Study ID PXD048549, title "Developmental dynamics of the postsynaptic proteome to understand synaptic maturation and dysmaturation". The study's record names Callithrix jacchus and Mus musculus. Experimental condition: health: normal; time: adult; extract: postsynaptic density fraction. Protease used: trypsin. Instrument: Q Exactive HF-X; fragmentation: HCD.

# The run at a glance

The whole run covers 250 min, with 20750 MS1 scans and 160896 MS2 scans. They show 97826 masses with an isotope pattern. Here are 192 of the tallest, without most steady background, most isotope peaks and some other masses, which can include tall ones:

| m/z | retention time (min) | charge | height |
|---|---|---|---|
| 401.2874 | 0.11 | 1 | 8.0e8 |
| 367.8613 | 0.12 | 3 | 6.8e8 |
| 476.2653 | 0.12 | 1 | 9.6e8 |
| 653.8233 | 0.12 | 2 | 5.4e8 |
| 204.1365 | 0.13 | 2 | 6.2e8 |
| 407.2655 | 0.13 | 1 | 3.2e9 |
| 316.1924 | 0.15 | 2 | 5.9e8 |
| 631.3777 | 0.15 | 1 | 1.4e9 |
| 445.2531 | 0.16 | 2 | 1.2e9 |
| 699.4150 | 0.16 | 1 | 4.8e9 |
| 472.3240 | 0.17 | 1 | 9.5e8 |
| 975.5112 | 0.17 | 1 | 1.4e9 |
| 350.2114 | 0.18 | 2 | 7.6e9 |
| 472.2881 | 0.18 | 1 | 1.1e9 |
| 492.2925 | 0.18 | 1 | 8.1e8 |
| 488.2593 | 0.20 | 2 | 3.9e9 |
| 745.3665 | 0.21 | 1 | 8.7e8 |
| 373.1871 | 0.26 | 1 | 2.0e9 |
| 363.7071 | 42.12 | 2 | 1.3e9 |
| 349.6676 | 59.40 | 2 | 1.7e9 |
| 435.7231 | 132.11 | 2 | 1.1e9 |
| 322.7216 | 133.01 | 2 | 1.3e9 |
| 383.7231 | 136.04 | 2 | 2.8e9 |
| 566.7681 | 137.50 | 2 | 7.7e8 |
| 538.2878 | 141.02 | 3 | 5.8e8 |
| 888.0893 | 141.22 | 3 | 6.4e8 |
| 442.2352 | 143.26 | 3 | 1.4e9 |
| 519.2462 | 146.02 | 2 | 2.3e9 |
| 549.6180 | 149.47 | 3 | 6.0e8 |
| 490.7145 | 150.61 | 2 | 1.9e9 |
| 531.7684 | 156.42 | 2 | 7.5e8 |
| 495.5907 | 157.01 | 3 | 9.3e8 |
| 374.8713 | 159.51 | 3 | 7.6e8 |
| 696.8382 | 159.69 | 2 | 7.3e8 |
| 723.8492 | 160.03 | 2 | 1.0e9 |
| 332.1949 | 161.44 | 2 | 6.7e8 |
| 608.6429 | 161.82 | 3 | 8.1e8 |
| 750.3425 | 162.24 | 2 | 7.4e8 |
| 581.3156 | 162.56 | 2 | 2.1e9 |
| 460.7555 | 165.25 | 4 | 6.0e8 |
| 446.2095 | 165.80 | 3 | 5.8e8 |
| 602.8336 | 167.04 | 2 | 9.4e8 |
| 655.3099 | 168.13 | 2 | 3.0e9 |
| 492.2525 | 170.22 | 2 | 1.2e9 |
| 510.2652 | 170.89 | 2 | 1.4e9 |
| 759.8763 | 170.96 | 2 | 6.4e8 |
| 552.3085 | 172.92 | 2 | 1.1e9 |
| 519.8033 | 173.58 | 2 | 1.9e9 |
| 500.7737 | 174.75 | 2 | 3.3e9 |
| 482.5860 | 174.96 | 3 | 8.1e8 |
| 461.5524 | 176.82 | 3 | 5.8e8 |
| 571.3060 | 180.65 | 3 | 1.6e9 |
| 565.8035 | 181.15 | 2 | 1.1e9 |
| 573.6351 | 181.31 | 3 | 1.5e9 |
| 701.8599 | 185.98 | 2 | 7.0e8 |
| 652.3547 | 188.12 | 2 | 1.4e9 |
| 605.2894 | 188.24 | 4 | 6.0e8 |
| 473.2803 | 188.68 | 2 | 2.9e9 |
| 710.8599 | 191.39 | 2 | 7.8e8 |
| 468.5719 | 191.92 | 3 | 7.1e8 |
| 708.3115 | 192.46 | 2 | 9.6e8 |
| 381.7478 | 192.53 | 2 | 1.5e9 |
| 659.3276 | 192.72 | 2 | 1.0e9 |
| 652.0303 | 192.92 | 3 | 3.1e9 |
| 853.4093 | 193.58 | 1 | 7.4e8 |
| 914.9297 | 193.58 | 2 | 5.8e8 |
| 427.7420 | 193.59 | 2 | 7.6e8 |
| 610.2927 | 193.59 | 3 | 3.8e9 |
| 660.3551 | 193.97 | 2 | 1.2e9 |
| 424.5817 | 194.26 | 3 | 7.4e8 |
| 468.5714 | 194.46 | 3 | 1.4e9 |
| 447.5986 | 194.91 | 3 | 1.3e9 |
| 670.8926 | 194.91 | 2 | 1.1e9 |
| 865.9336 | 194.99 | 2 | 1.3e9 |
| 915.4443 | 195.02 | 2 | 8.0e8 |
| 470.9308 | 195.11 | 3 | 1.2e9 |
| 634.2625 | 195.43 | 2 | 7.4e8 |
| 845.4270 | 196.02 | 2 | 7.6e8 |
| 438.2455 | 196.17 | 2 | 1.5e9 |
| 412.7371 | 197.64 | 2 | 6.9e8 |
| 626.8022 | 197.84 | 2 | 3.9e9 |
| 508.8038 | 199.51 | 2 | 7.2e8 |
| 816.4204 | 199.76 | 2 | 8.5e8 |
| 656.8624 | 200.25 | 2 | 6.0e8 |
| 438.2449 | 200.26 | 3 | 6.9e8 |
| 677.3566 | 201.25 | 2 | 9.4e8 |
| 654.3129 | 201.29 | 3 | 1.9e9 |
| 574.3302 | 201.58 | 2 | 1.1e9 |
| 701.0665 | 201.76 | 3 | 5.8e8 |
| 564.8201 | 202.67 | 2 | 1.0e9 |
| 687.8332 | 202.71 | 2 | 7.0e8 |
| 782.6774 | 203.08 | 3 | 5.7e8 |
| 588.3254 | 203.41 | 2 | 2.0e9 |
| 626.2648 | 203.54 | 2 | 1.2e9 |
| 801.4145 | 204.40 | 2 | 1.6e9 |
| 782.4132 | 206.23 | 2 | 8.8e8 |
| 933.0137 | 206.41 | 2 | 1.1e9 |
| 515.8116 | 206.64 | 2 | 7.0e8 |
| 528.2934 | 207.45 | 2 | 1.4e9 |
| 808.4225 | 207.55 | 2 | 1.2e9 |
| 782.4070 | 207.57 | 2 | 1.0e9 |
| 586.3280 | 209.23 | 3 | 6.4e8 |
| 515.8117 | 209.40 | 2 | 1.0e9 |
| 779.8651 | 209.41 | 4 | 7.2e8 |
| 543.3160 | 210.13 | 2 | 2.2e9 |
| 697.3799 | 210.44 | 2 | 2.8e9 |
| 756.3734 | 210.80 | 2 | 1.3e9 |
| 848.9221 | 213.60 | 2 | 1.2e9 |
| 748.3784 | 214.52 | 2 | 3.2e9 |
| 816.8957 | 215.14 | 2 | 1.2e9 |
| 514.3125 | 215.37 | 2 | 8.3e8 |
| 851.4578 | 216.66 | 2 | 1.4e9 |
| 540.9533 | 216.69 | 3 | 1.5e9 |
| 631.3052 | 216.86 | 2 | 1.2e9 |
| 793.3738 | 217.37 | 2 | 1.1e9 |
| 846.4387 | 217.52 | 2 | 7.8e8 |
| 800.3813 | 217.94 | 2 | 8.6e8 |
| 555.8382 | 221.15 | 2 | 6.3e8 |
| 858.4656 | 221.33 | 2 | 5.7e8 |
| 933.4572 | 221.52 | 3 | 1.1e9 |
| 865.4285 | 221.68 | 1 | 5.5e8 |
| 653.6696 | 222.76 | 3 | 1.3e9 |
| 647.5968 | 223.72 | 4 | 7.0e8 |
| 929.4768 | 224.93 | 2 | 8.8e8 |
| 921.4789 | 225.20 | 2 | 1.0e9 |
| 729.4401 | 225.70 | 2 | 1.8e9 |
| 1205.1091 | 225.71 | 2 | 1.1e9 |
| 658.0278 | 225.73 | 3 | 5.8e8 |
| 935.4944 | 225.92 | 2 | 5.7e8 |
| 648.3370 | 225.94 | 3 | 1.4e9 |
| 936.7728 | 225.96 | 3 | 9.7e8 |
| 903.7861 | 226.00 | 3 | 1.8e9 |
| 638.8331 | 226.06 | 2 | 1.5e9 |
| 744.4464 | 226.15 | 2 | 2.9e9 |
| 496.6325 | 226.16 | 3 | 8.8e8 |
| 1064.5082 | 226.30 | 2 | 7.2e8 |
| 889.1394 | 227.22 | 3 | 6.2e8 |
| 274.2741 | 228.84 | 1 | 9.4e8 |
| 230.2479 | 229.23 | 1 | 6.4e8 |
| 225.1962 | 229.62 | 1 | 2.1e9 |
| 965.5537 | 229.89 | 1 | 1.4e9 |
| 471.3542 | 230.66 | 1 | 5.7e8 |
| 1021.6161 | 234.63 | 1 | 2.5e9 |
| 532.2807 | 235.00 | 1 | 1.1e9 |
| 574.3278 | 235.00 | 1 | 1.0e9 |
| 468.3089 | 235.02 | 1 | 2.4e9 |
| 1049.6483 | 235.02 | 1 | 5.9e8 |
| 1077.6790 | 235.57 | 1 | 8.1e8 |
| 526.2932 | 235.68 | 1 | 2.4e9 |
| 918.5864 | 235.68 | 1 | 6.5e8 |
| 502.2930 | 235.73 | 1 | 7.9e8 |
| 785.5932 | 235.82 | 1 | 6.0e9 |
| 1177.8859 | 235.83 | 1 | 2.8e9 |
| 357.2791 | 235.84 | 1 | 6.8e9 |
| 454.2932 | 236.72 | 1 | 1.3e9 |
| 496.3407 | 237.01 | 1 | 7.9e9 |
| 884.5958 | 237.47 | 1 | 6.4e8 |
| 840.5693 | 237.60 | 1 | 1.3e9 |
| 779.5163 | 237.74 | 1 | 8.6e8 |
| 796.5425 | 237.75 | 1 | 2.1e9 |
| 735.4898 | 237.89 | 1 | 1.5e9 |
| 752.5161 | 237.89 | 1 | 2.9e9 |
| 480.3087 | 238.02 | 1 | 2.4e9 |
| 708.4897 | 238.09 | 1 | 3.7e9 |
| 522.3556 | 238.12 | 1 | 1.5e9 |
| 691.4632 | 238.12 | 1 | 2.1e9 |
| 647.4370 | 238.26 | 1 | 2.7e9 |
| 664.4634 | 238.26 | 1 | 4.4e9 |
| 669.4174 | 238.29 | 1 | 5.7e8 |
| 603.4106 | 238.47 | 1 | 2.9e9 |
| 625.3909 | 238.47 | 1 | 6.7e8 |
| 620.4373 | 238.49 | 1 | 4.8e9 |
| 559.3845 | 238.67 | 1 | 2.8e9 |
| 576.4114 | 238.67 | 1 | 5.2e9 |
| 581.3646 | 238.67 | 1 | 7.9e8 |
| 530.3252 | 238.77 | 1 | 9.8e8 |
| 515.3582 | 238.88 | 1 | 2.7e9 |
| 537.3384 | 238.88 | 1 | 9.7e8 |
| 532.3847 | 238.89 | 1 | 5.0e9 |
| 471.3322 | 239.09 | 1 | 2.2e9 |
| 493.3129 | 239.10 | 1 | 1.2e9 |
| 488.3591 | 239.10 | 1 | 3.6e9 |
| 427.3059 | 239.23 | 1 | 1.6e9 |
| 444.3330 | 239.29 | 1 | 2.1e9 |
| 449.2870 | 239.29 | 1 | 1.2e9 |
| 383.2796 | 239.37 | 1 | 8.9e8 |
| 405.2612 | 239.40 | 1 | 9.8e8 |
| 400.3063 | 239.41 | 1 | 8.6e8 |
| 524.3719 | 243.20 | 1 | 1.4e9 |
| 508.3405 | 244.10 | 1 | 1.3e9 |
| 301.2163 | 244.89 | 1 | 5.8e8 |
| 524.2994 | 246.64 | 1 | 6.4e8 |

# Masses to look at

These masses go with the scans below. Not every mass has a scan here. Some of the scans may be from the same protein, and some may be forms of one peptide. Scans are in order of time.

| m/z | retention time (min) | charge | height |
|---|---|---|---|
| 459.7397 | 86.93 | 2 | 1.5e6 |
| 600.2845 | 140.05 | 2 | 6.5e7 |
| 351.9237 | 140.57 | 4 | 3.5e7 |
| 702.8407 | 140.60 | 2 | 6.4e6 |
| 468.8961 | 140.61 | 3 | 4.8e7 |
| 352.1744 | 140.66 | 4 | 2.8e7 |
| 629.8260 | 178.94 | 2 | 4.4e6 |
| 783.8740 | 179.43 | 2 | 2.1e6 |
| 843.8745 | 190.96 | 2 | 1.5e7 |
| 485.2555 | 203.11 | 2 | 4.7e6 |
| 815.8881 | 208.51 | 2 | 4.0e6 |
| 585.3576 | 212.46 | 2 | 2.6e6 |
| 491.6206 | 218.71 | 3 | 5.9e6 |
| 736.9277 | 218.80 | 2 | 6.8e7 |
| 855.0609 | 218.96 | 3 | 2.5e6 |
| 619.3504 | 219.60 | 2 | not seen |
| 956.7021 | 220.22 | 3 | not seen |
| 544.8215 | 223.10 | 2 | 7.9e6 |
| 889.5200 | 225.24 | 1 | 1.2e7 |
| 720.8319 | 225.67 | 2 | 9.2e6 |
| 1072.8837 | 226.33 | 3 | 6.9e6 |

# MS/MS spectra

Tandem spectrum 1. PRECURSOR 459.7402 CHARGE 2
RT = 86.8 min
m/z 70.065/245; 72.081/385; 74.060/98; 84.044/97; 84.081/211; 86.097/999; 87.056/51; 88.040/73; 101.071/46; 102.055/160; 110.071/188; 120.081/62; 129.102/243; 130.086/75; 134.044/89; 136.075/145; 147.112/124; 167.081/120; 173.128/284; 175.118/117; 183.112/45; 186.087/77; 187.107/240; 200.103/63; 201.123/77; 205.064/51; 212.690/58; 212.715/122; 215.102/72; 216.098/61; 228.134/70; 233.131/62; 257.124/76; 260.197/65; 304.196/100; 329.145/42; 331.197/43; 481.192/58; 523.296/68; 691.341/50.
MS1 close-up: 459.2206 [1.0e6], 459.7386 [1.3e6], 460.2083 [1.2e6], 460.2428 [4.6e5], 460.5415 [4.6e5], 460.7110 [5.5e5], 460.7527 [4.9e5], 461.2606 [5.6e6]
Leading candidate: INVC[+58.0055]VGQK (75%)
From: WD repeat-containing protein 37 (WDR37, F7CUG9), if the peptide is right
Marked peaks:
y1 +K	147.112
y6	691.341
b2 +IN	228.134
y1-H2O	129.102
y1-NH3	130.086
imm(V)	72.081
imm(Q-NH3)	84.044
imm(K-NH3)	84.081
imm(L/I)	86.097
imm(N)	87.056
imm(Q)	101.071

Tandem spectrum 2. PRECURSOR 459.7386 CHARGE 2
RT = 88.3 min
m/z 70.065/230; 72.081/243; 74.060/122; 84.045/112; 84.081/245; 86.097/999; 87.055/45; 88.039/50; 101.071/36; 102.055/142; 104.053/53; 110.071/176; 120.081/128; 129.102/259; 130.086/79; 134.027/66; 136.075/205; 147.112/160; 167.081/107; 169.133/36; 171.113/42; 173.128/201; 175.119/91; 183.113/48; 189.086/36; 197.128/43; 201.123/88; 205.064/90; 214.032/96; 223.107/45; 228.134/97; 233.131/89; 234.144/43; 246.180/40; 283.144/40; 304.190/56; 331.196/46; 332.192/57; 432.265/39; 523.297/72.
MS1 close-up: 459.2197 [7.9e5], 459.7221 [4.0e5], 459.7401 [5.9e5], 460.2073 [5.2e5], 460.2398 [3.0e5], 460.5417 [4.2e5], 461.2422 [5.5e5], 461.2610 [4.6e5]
Leading candidate: INVC[+58.0055]VGQK (90%)
From: WD repeat-containing protein 37 (WDR37, F7CUG9)
Marked peaks:
y1 +K	147.112
y3 +GQ	332.192
b2 +IN	228.134
y1-H2O	129.102
y1-NH3	130.086
imm(V)	72.081
imm(Q-NH3)	84.045
imm(K-NH3)	84.081
imm(L/I)	86.097
imm(N)	87.055
imm(Q)	101.071

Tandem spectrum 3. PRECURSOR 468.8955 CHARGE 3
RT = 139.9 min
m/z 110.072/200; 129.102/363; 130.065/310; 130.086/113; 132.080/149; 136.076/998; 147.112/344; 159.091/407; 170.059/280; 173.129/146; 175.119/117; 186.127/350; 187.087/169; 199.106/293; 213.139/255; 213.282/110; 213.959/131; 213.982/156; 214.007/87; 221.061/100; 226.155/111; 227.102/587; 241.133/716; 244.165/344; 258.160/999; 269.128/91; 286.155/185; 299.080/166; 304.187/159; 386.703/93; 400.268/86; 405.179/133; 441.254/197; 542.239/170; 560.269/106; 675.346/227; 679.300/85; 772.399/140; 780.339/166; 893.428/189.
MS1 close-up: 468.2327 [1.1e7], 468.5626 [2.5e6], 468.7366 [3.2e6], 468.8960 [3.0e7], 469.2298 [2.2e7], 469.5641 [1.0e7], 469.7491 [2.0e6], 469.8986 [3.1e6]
Leading candidate: WVPEITHHC[+58.0055]PK (99%)
From: Cell division control protein 42 homolog (Cdc42, P60766, Mus musculus)
Marked peaks:
y1 +K	147.112
y2 +P	244.165
y3 +C[+58.0055]	405.179
y4 +H	542.239
y5 +H	679.300
y6 +T	780.339
y7 +I	893.428
y9++ +PE	560.269
b2 +WV	286.155
y1-H2O	129.102
y1-NH3	130.086
y2-H2O	226.155
a2	258.160
imm(H)	110.072
imm(W)	159.091

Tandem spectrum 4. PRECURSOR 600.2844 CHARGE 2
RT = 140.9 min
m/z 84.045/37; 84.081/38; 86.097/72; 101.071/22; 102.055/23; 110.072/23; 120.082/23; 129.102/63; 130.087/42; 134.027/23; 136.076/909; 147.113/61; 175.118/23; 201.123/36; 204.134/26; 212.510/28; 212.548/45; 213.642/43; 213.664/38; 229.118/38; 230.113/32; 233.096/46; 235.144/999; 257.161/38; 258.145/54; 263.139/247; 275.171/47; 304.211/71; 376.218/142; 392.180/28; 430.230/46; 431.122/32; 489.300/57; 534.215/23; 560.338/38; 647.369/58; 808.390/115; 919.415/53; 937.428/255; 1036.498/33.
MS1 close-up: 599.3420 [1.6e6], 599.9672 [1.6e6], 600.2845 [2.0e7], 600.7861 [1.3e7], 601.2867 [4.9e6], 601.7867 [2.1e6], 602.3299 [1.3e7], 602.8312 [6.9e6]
Leading candidate: YVEC[+58.0055]SALTQK (99%)
From: Cell division control protein 42 homolog (Cdc42, P60766, Mus musculus) (or a close relative)
Marked peaks:
y1 +K	147.113
y2 +Q	275.171
y3 +T	376.218
y4 +L	489.300
y5 +A	560.338
y6 +S	647.369
y7 +C[+58.0055]	808.390
y8 +E	937.428
y9 +V	1036.498
b2 +YV	263.139
b3 +E	392.180
y1-H2O	129.102
y1-NH3	130.087
y2-H2O	257.161
y2-NH3	258.145
y8-H2O	919.415
a2	235.144
VE-CO internal	201.123
VE internal	229.118
TQ internal	230.113
imm(E-H2O)	84.045
imm(K-NH3)	84.081
imm(L/I)	86.097
imm(Q)	101.071
imm(E)	102.055
imm(Y)	136.076

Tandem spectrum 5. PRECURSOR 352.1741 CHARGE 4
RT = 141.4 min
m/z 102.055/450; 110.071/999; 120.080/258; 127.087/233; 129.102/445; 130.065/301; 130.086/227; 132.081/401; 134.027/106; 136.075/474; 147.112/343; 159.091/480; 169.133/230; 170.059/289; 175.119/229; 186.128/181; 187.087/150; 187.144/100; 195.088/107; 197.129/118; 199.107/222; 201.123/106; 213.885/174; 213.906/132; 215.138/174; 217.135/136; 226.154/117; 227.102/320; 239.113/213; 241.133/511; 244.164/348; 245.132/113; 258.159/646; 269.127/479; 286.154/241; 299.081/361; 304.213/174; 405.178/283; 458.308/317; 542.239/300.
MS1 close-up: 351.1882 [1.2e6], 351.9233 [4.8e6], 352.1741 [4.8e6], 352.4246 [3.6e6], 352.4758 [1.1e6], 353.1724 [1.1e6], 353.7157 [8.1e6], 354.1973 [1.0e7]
Leading candidate: WVPEITHHC[+58.0055]PK via the M+1 peak (99%)
From: Cell division control protein 42 homolog (Cdc42, P60766, Mus musculus)
Marked peaks:
y1 +K	147.112
y2 +P	244.164
y3 +C[+58.0055]	405.178
y4 +H	542.239
y5+++ +H	227.102
b2 +WV	286.154
y1-H2O	129.102
y1-NH3	130.086
y2-H2O	226.154
a2	258.159
imm(E)	102.055
imm(H)	110.071
imm(W)	159.091

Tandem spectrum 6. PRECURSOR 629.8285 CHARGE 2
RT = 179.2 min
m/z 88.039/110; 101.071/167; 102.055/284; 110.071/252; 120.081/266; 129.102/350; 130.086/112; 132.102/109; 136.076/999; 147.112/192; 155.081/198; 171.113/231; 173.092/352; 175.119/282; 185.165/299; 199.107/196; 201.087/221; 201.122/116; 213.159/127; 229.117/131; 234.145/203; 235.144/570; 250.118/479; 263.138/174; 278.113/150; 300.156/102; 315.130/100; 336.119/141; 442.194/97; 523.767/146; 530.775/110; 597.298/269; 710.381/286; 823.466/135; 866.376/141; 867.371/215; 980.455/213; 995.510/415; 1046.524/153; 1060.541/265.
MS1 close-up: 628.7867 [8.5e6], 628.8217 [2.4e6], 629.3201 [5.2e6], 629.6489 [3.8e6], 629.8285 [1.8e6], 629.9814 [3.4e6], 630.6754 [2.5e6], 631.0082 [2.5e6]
Leading candidate: VYGDIIYTSAR via the M+1 peak (99%)
From: Succinate-semialdehyde dehydrogenase (ALDH5A1, F7I1V7)
Marked peaks:
y1 +R	175.119
y5	597.298
y6 +I	710.381
y7 +I	823.466
y9 +GD	995.510
b2 +VY	263.138
a2	235.144
YGD internal	336.119
imm(D)	88.039
imm(Y)	136.076

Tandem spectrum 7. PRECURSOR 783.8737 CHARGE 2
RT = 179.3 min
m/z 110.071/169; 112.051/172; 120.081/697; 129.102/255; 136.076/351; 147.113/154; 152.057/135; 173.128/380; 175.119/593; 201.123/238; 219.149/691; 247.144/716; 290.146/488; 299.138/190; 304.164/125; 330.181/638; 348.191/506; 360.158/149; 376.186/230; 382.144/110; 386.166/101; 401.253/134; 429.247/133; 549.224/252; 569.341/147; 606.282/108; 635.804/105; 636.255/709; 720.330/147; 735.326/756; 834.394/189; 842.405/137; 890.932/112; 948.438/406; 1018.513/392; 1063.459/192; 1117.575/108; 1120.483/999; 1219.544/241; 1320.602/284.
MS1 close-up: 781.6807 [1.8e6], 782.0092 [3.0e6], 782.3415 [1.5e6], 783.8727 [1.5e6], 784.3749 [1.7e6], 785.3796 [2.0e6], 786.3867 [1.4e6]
Leading candidate: VFTVGDNVVSGSDDR (99%)
From: WD repeat-containing protein 37 (WDR37, F7CUG9)
Marked peaks:
y1 +R	175.119
y2 +D	290.146
y5 +GSD	549.224
y6 +S	636.255
y7 +V	735.326
y8 +V	834.394
y9 +N	948.438
y10 +D	1063.459
y11 +G	1120.483
y12 +V	1219.544
y13 +T	1320.602
b2 +VF	247.144
b3 +T	348.191
b10	1018.513
b3-H2O	330.181
b4-H2O	429.247
a2	219.149
TV-CO internal	173.128
TV internal	201.123
VGDN internal	386.166
imm(F)	120.081

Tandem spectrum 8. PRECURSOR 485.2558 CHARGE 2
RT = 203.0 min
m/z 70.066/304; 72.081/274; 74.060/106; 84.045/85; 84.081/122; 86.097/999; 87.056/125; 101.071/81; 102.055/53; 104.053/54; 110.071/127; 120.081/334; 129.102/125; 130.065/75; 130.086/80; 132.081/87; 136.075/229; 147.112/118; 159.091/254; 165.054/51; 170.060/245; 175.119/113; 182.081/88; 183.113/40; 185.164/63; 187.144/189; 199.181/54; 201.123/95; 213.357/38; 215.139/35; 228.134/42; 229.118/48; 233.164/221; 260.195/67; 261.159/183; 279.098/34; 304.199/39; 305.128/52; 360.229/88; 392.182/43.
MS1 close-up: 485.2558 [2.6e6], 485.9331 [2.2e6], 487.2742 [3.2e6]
Leading candidate: no peptide assigned

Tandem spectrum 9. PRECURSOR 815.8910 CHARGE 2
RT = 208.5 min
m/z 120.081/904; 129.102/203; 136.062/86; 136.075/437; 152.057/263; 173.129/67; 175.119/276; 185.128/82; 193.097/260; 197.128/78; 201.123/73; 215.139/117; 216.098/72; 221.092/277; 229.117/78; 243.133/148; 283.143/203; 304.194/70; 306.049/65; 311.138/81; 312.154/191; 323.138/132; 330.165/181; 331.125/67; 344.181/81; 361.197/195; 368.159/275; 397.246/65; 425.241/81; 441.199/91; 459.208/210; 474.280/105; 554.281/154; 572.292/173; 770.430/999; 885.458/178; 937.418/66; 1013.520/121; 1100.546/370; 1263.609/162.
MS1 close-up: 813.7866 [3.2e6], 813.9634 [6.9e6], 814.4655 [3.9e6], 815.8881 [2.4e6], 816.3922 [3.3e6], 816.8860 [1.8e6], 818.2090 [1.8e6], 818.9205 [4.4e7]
Leading candidate: GYFYSQDPAQIWR (99%)
From: Succinate-semialdehyde dehydrogenase (ALDH5A1, F7I1V7)
Marked peaks:
y1 +R	175.119
y2 +W	361.197
y3 +I	474.280
y6 +PAQ	770.430
y7 +D	885.458
y8 +Q	1013.520
y9 +S	1100.546
y10 +Y	1263.609
b2 +GY	221.092
b3 +F	368.159
a2	193.097
SQ internal	216.098
YF-CO internal	283.143
YF internal	311.138
SQD internal	331.125
imm(F)	120.081
imm(Y)	136.075

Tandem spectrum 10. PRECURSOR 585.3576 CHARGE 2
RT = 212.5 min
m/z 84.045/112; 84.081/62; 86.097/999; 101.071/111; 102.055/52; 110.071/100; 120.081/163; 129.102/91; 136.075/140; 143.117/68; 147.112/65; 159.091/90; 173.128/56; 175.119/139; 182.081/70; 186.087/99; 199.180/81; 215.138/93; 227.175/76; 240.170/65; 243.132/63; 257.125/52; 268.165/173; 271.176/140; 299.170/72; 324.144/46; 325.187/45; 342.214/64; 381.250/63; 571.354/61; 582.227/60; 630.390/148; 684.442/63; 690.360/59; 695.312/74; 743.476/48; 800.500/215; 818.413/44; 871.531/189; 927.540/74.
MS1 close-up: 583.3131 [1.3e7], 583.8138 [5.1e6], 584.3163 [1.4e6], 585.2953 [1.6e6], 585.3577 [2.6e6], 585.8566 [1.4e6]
Leading candidate: AGGLAGLSAALLR (99%)
From: Succinate-semialdehyde dehydrogenase (ALDH5A1, F7I1V7)
Marked peaks:
y1 +R	175.119
y6	630.390
y7 +L	743.476
y8 +G	800.500
y9 +A	871.531
b3 +AGG	186.087
b4 +L	299.170
y2-NH3	271.176
a2	101.071
LL-CO internal	199.180
LL internal	227.175
imm(L/I)	86.097

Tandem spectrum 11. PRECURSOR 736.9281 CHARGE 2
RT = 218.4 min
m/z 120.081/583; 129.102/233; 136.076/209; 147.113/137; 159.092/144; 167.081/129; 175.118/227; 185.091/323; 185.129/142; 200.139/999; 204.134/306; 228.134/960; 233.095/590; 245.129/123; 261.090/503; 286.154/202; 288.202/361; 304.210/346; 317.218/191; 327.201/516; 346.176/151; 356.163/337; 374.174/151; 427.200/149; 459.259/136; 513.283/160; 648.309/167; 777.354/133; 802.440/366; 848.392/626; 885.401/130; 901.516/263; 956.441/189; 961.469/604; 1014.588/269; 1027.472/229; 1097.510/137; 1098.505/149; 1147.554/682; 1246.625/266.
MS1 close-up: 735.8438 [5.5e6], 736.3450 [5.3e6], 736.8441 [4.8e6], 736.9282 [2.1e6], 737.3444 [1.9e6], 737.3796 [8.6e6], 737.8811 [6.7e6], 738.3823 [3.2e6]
Leading candidate: TPFLLVGTQIDLR (99%)
From: Cell division control protein 42 homolog (Cdc42, P60766, Mus musculus)
Marked peaks:
y1 +R	175.118
y2 +L	288.202
y7	802.440
y8 +V	901.516
y9 +L	1014.588
b3 +TPF	346.176
b4 +L	459.259
imm(F)	120.081

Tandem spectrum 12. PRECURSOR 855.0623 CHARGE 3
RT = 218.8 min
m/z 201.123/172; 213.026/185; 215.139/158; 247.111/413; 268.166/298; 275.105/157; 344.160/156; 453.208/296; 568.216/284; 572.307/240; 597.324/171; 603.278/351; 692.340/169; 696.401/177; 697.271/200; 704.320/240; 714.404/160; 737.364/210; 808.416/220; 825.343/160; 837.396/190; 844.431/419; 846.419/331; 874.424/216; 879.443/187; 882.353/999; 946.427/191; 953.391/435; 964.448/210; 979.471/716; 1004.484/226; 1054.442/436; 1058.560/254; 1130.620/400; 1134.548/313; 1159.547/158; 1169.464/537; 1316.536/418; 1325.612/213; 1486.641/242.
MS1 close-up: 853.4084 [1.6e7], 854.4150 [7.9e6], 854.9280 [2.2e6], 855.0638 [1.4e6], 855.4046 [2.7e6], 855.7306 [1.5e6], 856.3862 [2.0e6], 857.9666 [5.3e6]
Leading candidate: VM[+15.9949]IGGEPYTLGLFDTAGQEDYDR (99%)
From: Cell division control protein 42 homolog (Cdc42, P60766, Mus musculus)
Marked peaks:
y3 +YDR	453.208
y5 +ED	697.271
y6 +Q	825.343
y7 +G	882.353
y8 +A	953.391
y9 +T	1054.442
y10 +D	1169.464
y11 +F	1316.536
y13 +GL	1486.641
b2 +VM[+15.9949]	247.111
b6	603.278
b9 +PYT	964.448
b11 +LG	1134.548
b9-H2O	946.427
TL internal	215.139

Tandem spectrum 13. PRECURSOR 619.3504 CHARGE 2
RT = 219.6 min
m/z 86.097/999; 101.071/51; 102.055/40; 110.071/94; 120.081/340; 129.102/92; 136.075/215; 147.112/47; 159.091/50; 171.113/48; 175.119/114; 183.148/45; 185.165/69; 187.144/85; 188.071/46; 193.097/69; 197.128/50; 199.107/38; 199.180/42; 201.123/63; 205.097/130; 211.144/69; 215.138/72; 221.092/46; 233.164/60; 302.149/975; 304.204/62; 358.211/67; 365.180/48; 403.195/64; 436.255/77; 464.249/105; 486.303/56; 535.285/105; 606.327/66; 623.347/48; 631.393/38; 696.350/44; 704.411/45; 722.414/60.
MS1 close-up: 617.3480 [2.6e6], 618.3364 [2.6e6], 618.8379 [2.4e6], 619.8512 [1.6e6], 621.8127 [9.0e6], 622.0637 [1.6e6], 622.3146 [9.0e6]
Leading candidate: QPVGVAAVITPW (90%)
From: Succinate-semialdehyde dehydrogenase (ALDH5A1, F7I1V7)
Marked peaks:
y1 +W	205.097
y2 +P	302.149
y3 +T	403.195
b7	623.347
b8 +V	722.414
b4-NH3	365.180
b5-NH3	464.249
b6-NH3	535.285
b7-NH3	606.327
b8-H2O	704.411
a1	101.071
VA internal	171.113
IT-CO internal	187.144
PV internal	197.128
TP internal	199.107
IT internal	215.138
imm(L/I)	86.097
imm(W)	159.091

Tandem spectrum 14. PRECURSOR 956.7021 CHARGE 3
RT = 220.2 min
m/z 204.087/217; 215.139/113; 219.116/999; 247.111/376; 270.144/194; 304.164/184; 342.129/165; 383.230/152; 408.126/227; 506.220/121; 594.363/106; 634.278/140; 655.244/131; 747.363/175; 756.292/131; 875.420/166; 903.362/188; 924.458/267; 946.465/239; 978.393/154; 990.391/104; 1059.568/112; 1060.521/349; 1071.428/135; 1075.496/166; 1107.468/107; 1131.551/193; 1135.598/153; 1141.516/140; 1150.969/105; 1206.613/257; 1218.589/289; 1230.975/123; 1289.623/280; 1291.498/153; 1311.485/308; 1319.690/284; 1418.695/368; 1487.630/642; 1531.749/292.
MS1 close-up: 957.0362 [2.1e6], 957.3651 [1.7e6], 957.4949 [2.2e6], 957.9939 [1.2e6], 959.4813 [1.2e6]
Leading candidate: M[+15.9949]VC[+58.0055]C[+58.0055]SAWSEDHPVC[+58.0055]NLFTC[+58.0055]GFDR (90%)
From: WD repeat-containing protein 37 (WDR37, F7CUG9)
Marked peaks:
y5	655.244
y6 +T	756.292
y7 +F	903.362
y10 +C[+58.0055]NL	1291.498
y12 +PV	1487.630
y16++	978.393
y17++ +W	1071.428
y20++ +C[+58.0055]SA	1230.975
y21++ +C[+58.0055]	1311.485
b2 +M[+15.9949]V	247.111
b3 +C[+58.0055]	408.126
a2	219.116

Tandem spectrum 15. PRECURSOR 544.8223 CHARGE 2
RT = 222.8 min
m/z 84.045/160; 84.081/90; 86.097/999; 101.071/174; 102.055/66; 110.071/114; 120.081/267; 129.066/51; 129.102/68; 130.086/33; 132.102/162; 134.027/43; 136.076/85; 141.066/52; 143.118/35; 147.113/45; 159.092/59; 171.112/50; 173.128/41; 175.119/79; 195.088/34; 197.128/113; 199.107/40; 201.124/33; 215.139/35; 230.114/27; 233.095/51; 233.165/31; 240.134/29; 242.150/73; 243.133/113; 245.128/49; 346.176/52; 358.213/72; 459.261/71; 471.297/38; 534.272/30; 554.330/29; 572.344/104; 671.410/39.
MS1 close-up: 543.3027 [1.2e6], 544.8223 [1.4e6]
Leading candidate: TPFLLVGTQI (99%)
From: Cell division control protein 42 homolog (Cdc42, P60766, Mus musculus)
Marked peaks:
y1 +I	132.102
b2 +TP	199.107
b3 +F	346.176
b4 +L	459.261
b5 +L	572.344
b6 +V	671.410
y2-H2O	242.150
y2-NH3	243.133
b5-H2O	554.330
a2	171.112
TQ internal	230.114
PF internal	245.128
PFL internal	358.213
PFLL internal	471.297
imm(Q-NH3)	84.045
imm(L/I)	86.097
imm(Q)	101.071
imm(F)	120.081

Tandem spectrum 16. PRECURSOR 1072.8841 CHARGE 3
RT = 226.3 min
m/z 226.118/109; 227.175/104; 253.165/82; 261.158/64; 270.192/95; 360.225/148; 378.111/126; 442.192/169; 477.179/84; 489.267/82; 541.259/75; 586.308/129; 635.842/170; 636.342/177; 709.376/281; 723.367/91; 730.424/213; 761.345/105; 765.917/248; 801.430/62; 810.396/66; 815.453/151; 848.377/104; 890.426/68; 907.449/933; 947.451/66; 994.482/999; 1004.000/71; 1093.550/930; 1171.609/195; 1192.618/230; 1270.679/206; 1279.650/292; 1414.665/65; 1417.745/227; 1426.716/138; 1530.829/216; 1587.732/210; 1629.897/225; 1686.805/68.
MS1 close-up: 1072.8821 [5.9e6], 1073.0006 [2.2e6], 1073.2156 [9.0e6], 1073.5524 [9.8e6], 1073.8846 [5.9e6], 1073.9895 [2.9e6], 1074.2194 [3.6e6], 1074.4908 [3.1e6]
Leading candidate: LRPLSYPQTDVFLVC[+58.0055]FSVVSPSSFENVK (99%)
From: Cell division control protein 42 homolog (Cdc42, P60766, Mus musculus)
Marked peaks:
y3 +NVK	360.225
y4 +E	489.267
y6 +SF	723.367
y7 +S	810.396
y8 +P	907.449
y9 +S	994.482
y10 +V	1093.550
y11 +V	1192.618
y12 +S	1279.650
y13 +F	1426.716
y14 +C[+58.0055]	1587.732
y15 +V	1686.805
b2 +LR	270.192
b6	730.424
b10	1171.609
b10++	586.308
b11 +V	1270.679
b11++	635.842
b12 +F	1417.745
b12++	709.376
b13 +L	1530.829
b13++	765.917
b14 +V	1629.897
b14++	815.453
y8-NH3	890.426
b2-NH3	253.165
b17-H2O++	1004.000
PQ internal	226.118
FL internal	261.158
PQTD internal	442.192
PQTDV internal	541.259
b11++ isotope	636.342

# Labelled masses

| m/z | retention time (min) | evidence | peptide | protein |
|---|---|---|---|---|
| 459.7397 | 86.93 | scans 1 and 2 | INVC[+58.0055]VGQK | WDR37 |
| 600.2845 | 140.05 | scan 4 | YVEC[+58.0055]SALTQK | Cdc42 (or a close relative) |
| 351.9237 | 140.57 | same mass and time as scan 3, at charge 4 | WVPEITHHC[+58.0055]PK | Cdc42 |
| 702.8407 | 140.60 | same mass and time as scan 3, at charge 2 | WVPEITHHC[+58.0055]PK | Cdc42 |
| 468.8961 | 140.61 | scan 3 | WVPEITHHC[+58.0055]PK | Cdc42 |
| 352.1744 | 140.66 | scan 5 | WVPEITHHC[+58.0055]PK via the M+1 peak | Cdc42 |
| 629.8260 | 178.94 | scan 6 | VYGDIIYTSAR via the M+1 peak | ALDH5A1 |
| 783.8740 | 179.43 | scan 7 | VFTVGDNVVSGSDDR | WDR37 |
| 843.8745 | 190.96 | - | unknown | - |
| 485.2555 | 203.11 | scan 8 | unknown | - |
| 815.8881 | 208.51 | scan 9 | GYFYSQDPAQIWR | ALDH5A1 |
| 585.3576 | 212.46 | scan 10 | AGGLAGLSAALLR | ALDH5A1 |
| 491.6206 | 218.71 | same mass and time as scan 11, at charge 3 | TPFLLVGTQIDLR | Cdc42 |
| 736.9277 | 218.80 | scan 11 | TPFLLVGTQIDLR | Cdc42 |
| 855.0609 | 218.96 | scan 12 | VM[+15.9949]IGGEPYTLGLFDTAGQEDYDR | Cdc42 |
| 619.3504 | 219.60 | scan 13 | QPVGVAAVITPW | ALDH5A1 |
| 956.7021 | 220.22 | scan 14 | M[+15.9949]VC[+58.0055]C[+58.0055]SAWSEDHPVC[+58.0055]NLFTC[+58.0055]GFDR | WDR37 |
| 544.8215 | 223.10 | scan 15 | TPFLLVGTQI | Cdc42 |
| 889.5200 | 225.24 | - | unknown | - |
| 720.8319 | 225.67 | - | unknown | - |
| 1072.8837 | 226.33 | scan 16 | LRPLSYPQTDVFLVC[+58.0055]FSVVSPSSFENVK | Cdc42 |

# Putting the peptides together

- Scans 2, 7 and 14: 3 peptides of WD repeat-containing protein 37 (WDR37, F7CUG9). These scans cover residues 455-469, 495-502 and 537-559 of its 575 residues. Scan 1 may belong here too.
- Scans 3, 4, 5, 11, 12, 15 and 16: 6 peptides of Cell division control protein 42 homolog (Cdc42, P60766, Mus musculus). These scans cover residues 44-94, 97-120 and 154-163 of its 191 residues. 1 of the peptides could also come from a close relative.
- Scans 6, 9, 10 and 13: 4 peptides of Succinate-semialdehyde dehydrogenase (ALDH5A1, F7I1V7). These scans cover residues 48-60, 174-184, 193-204 and 468-480 of its 593 residues.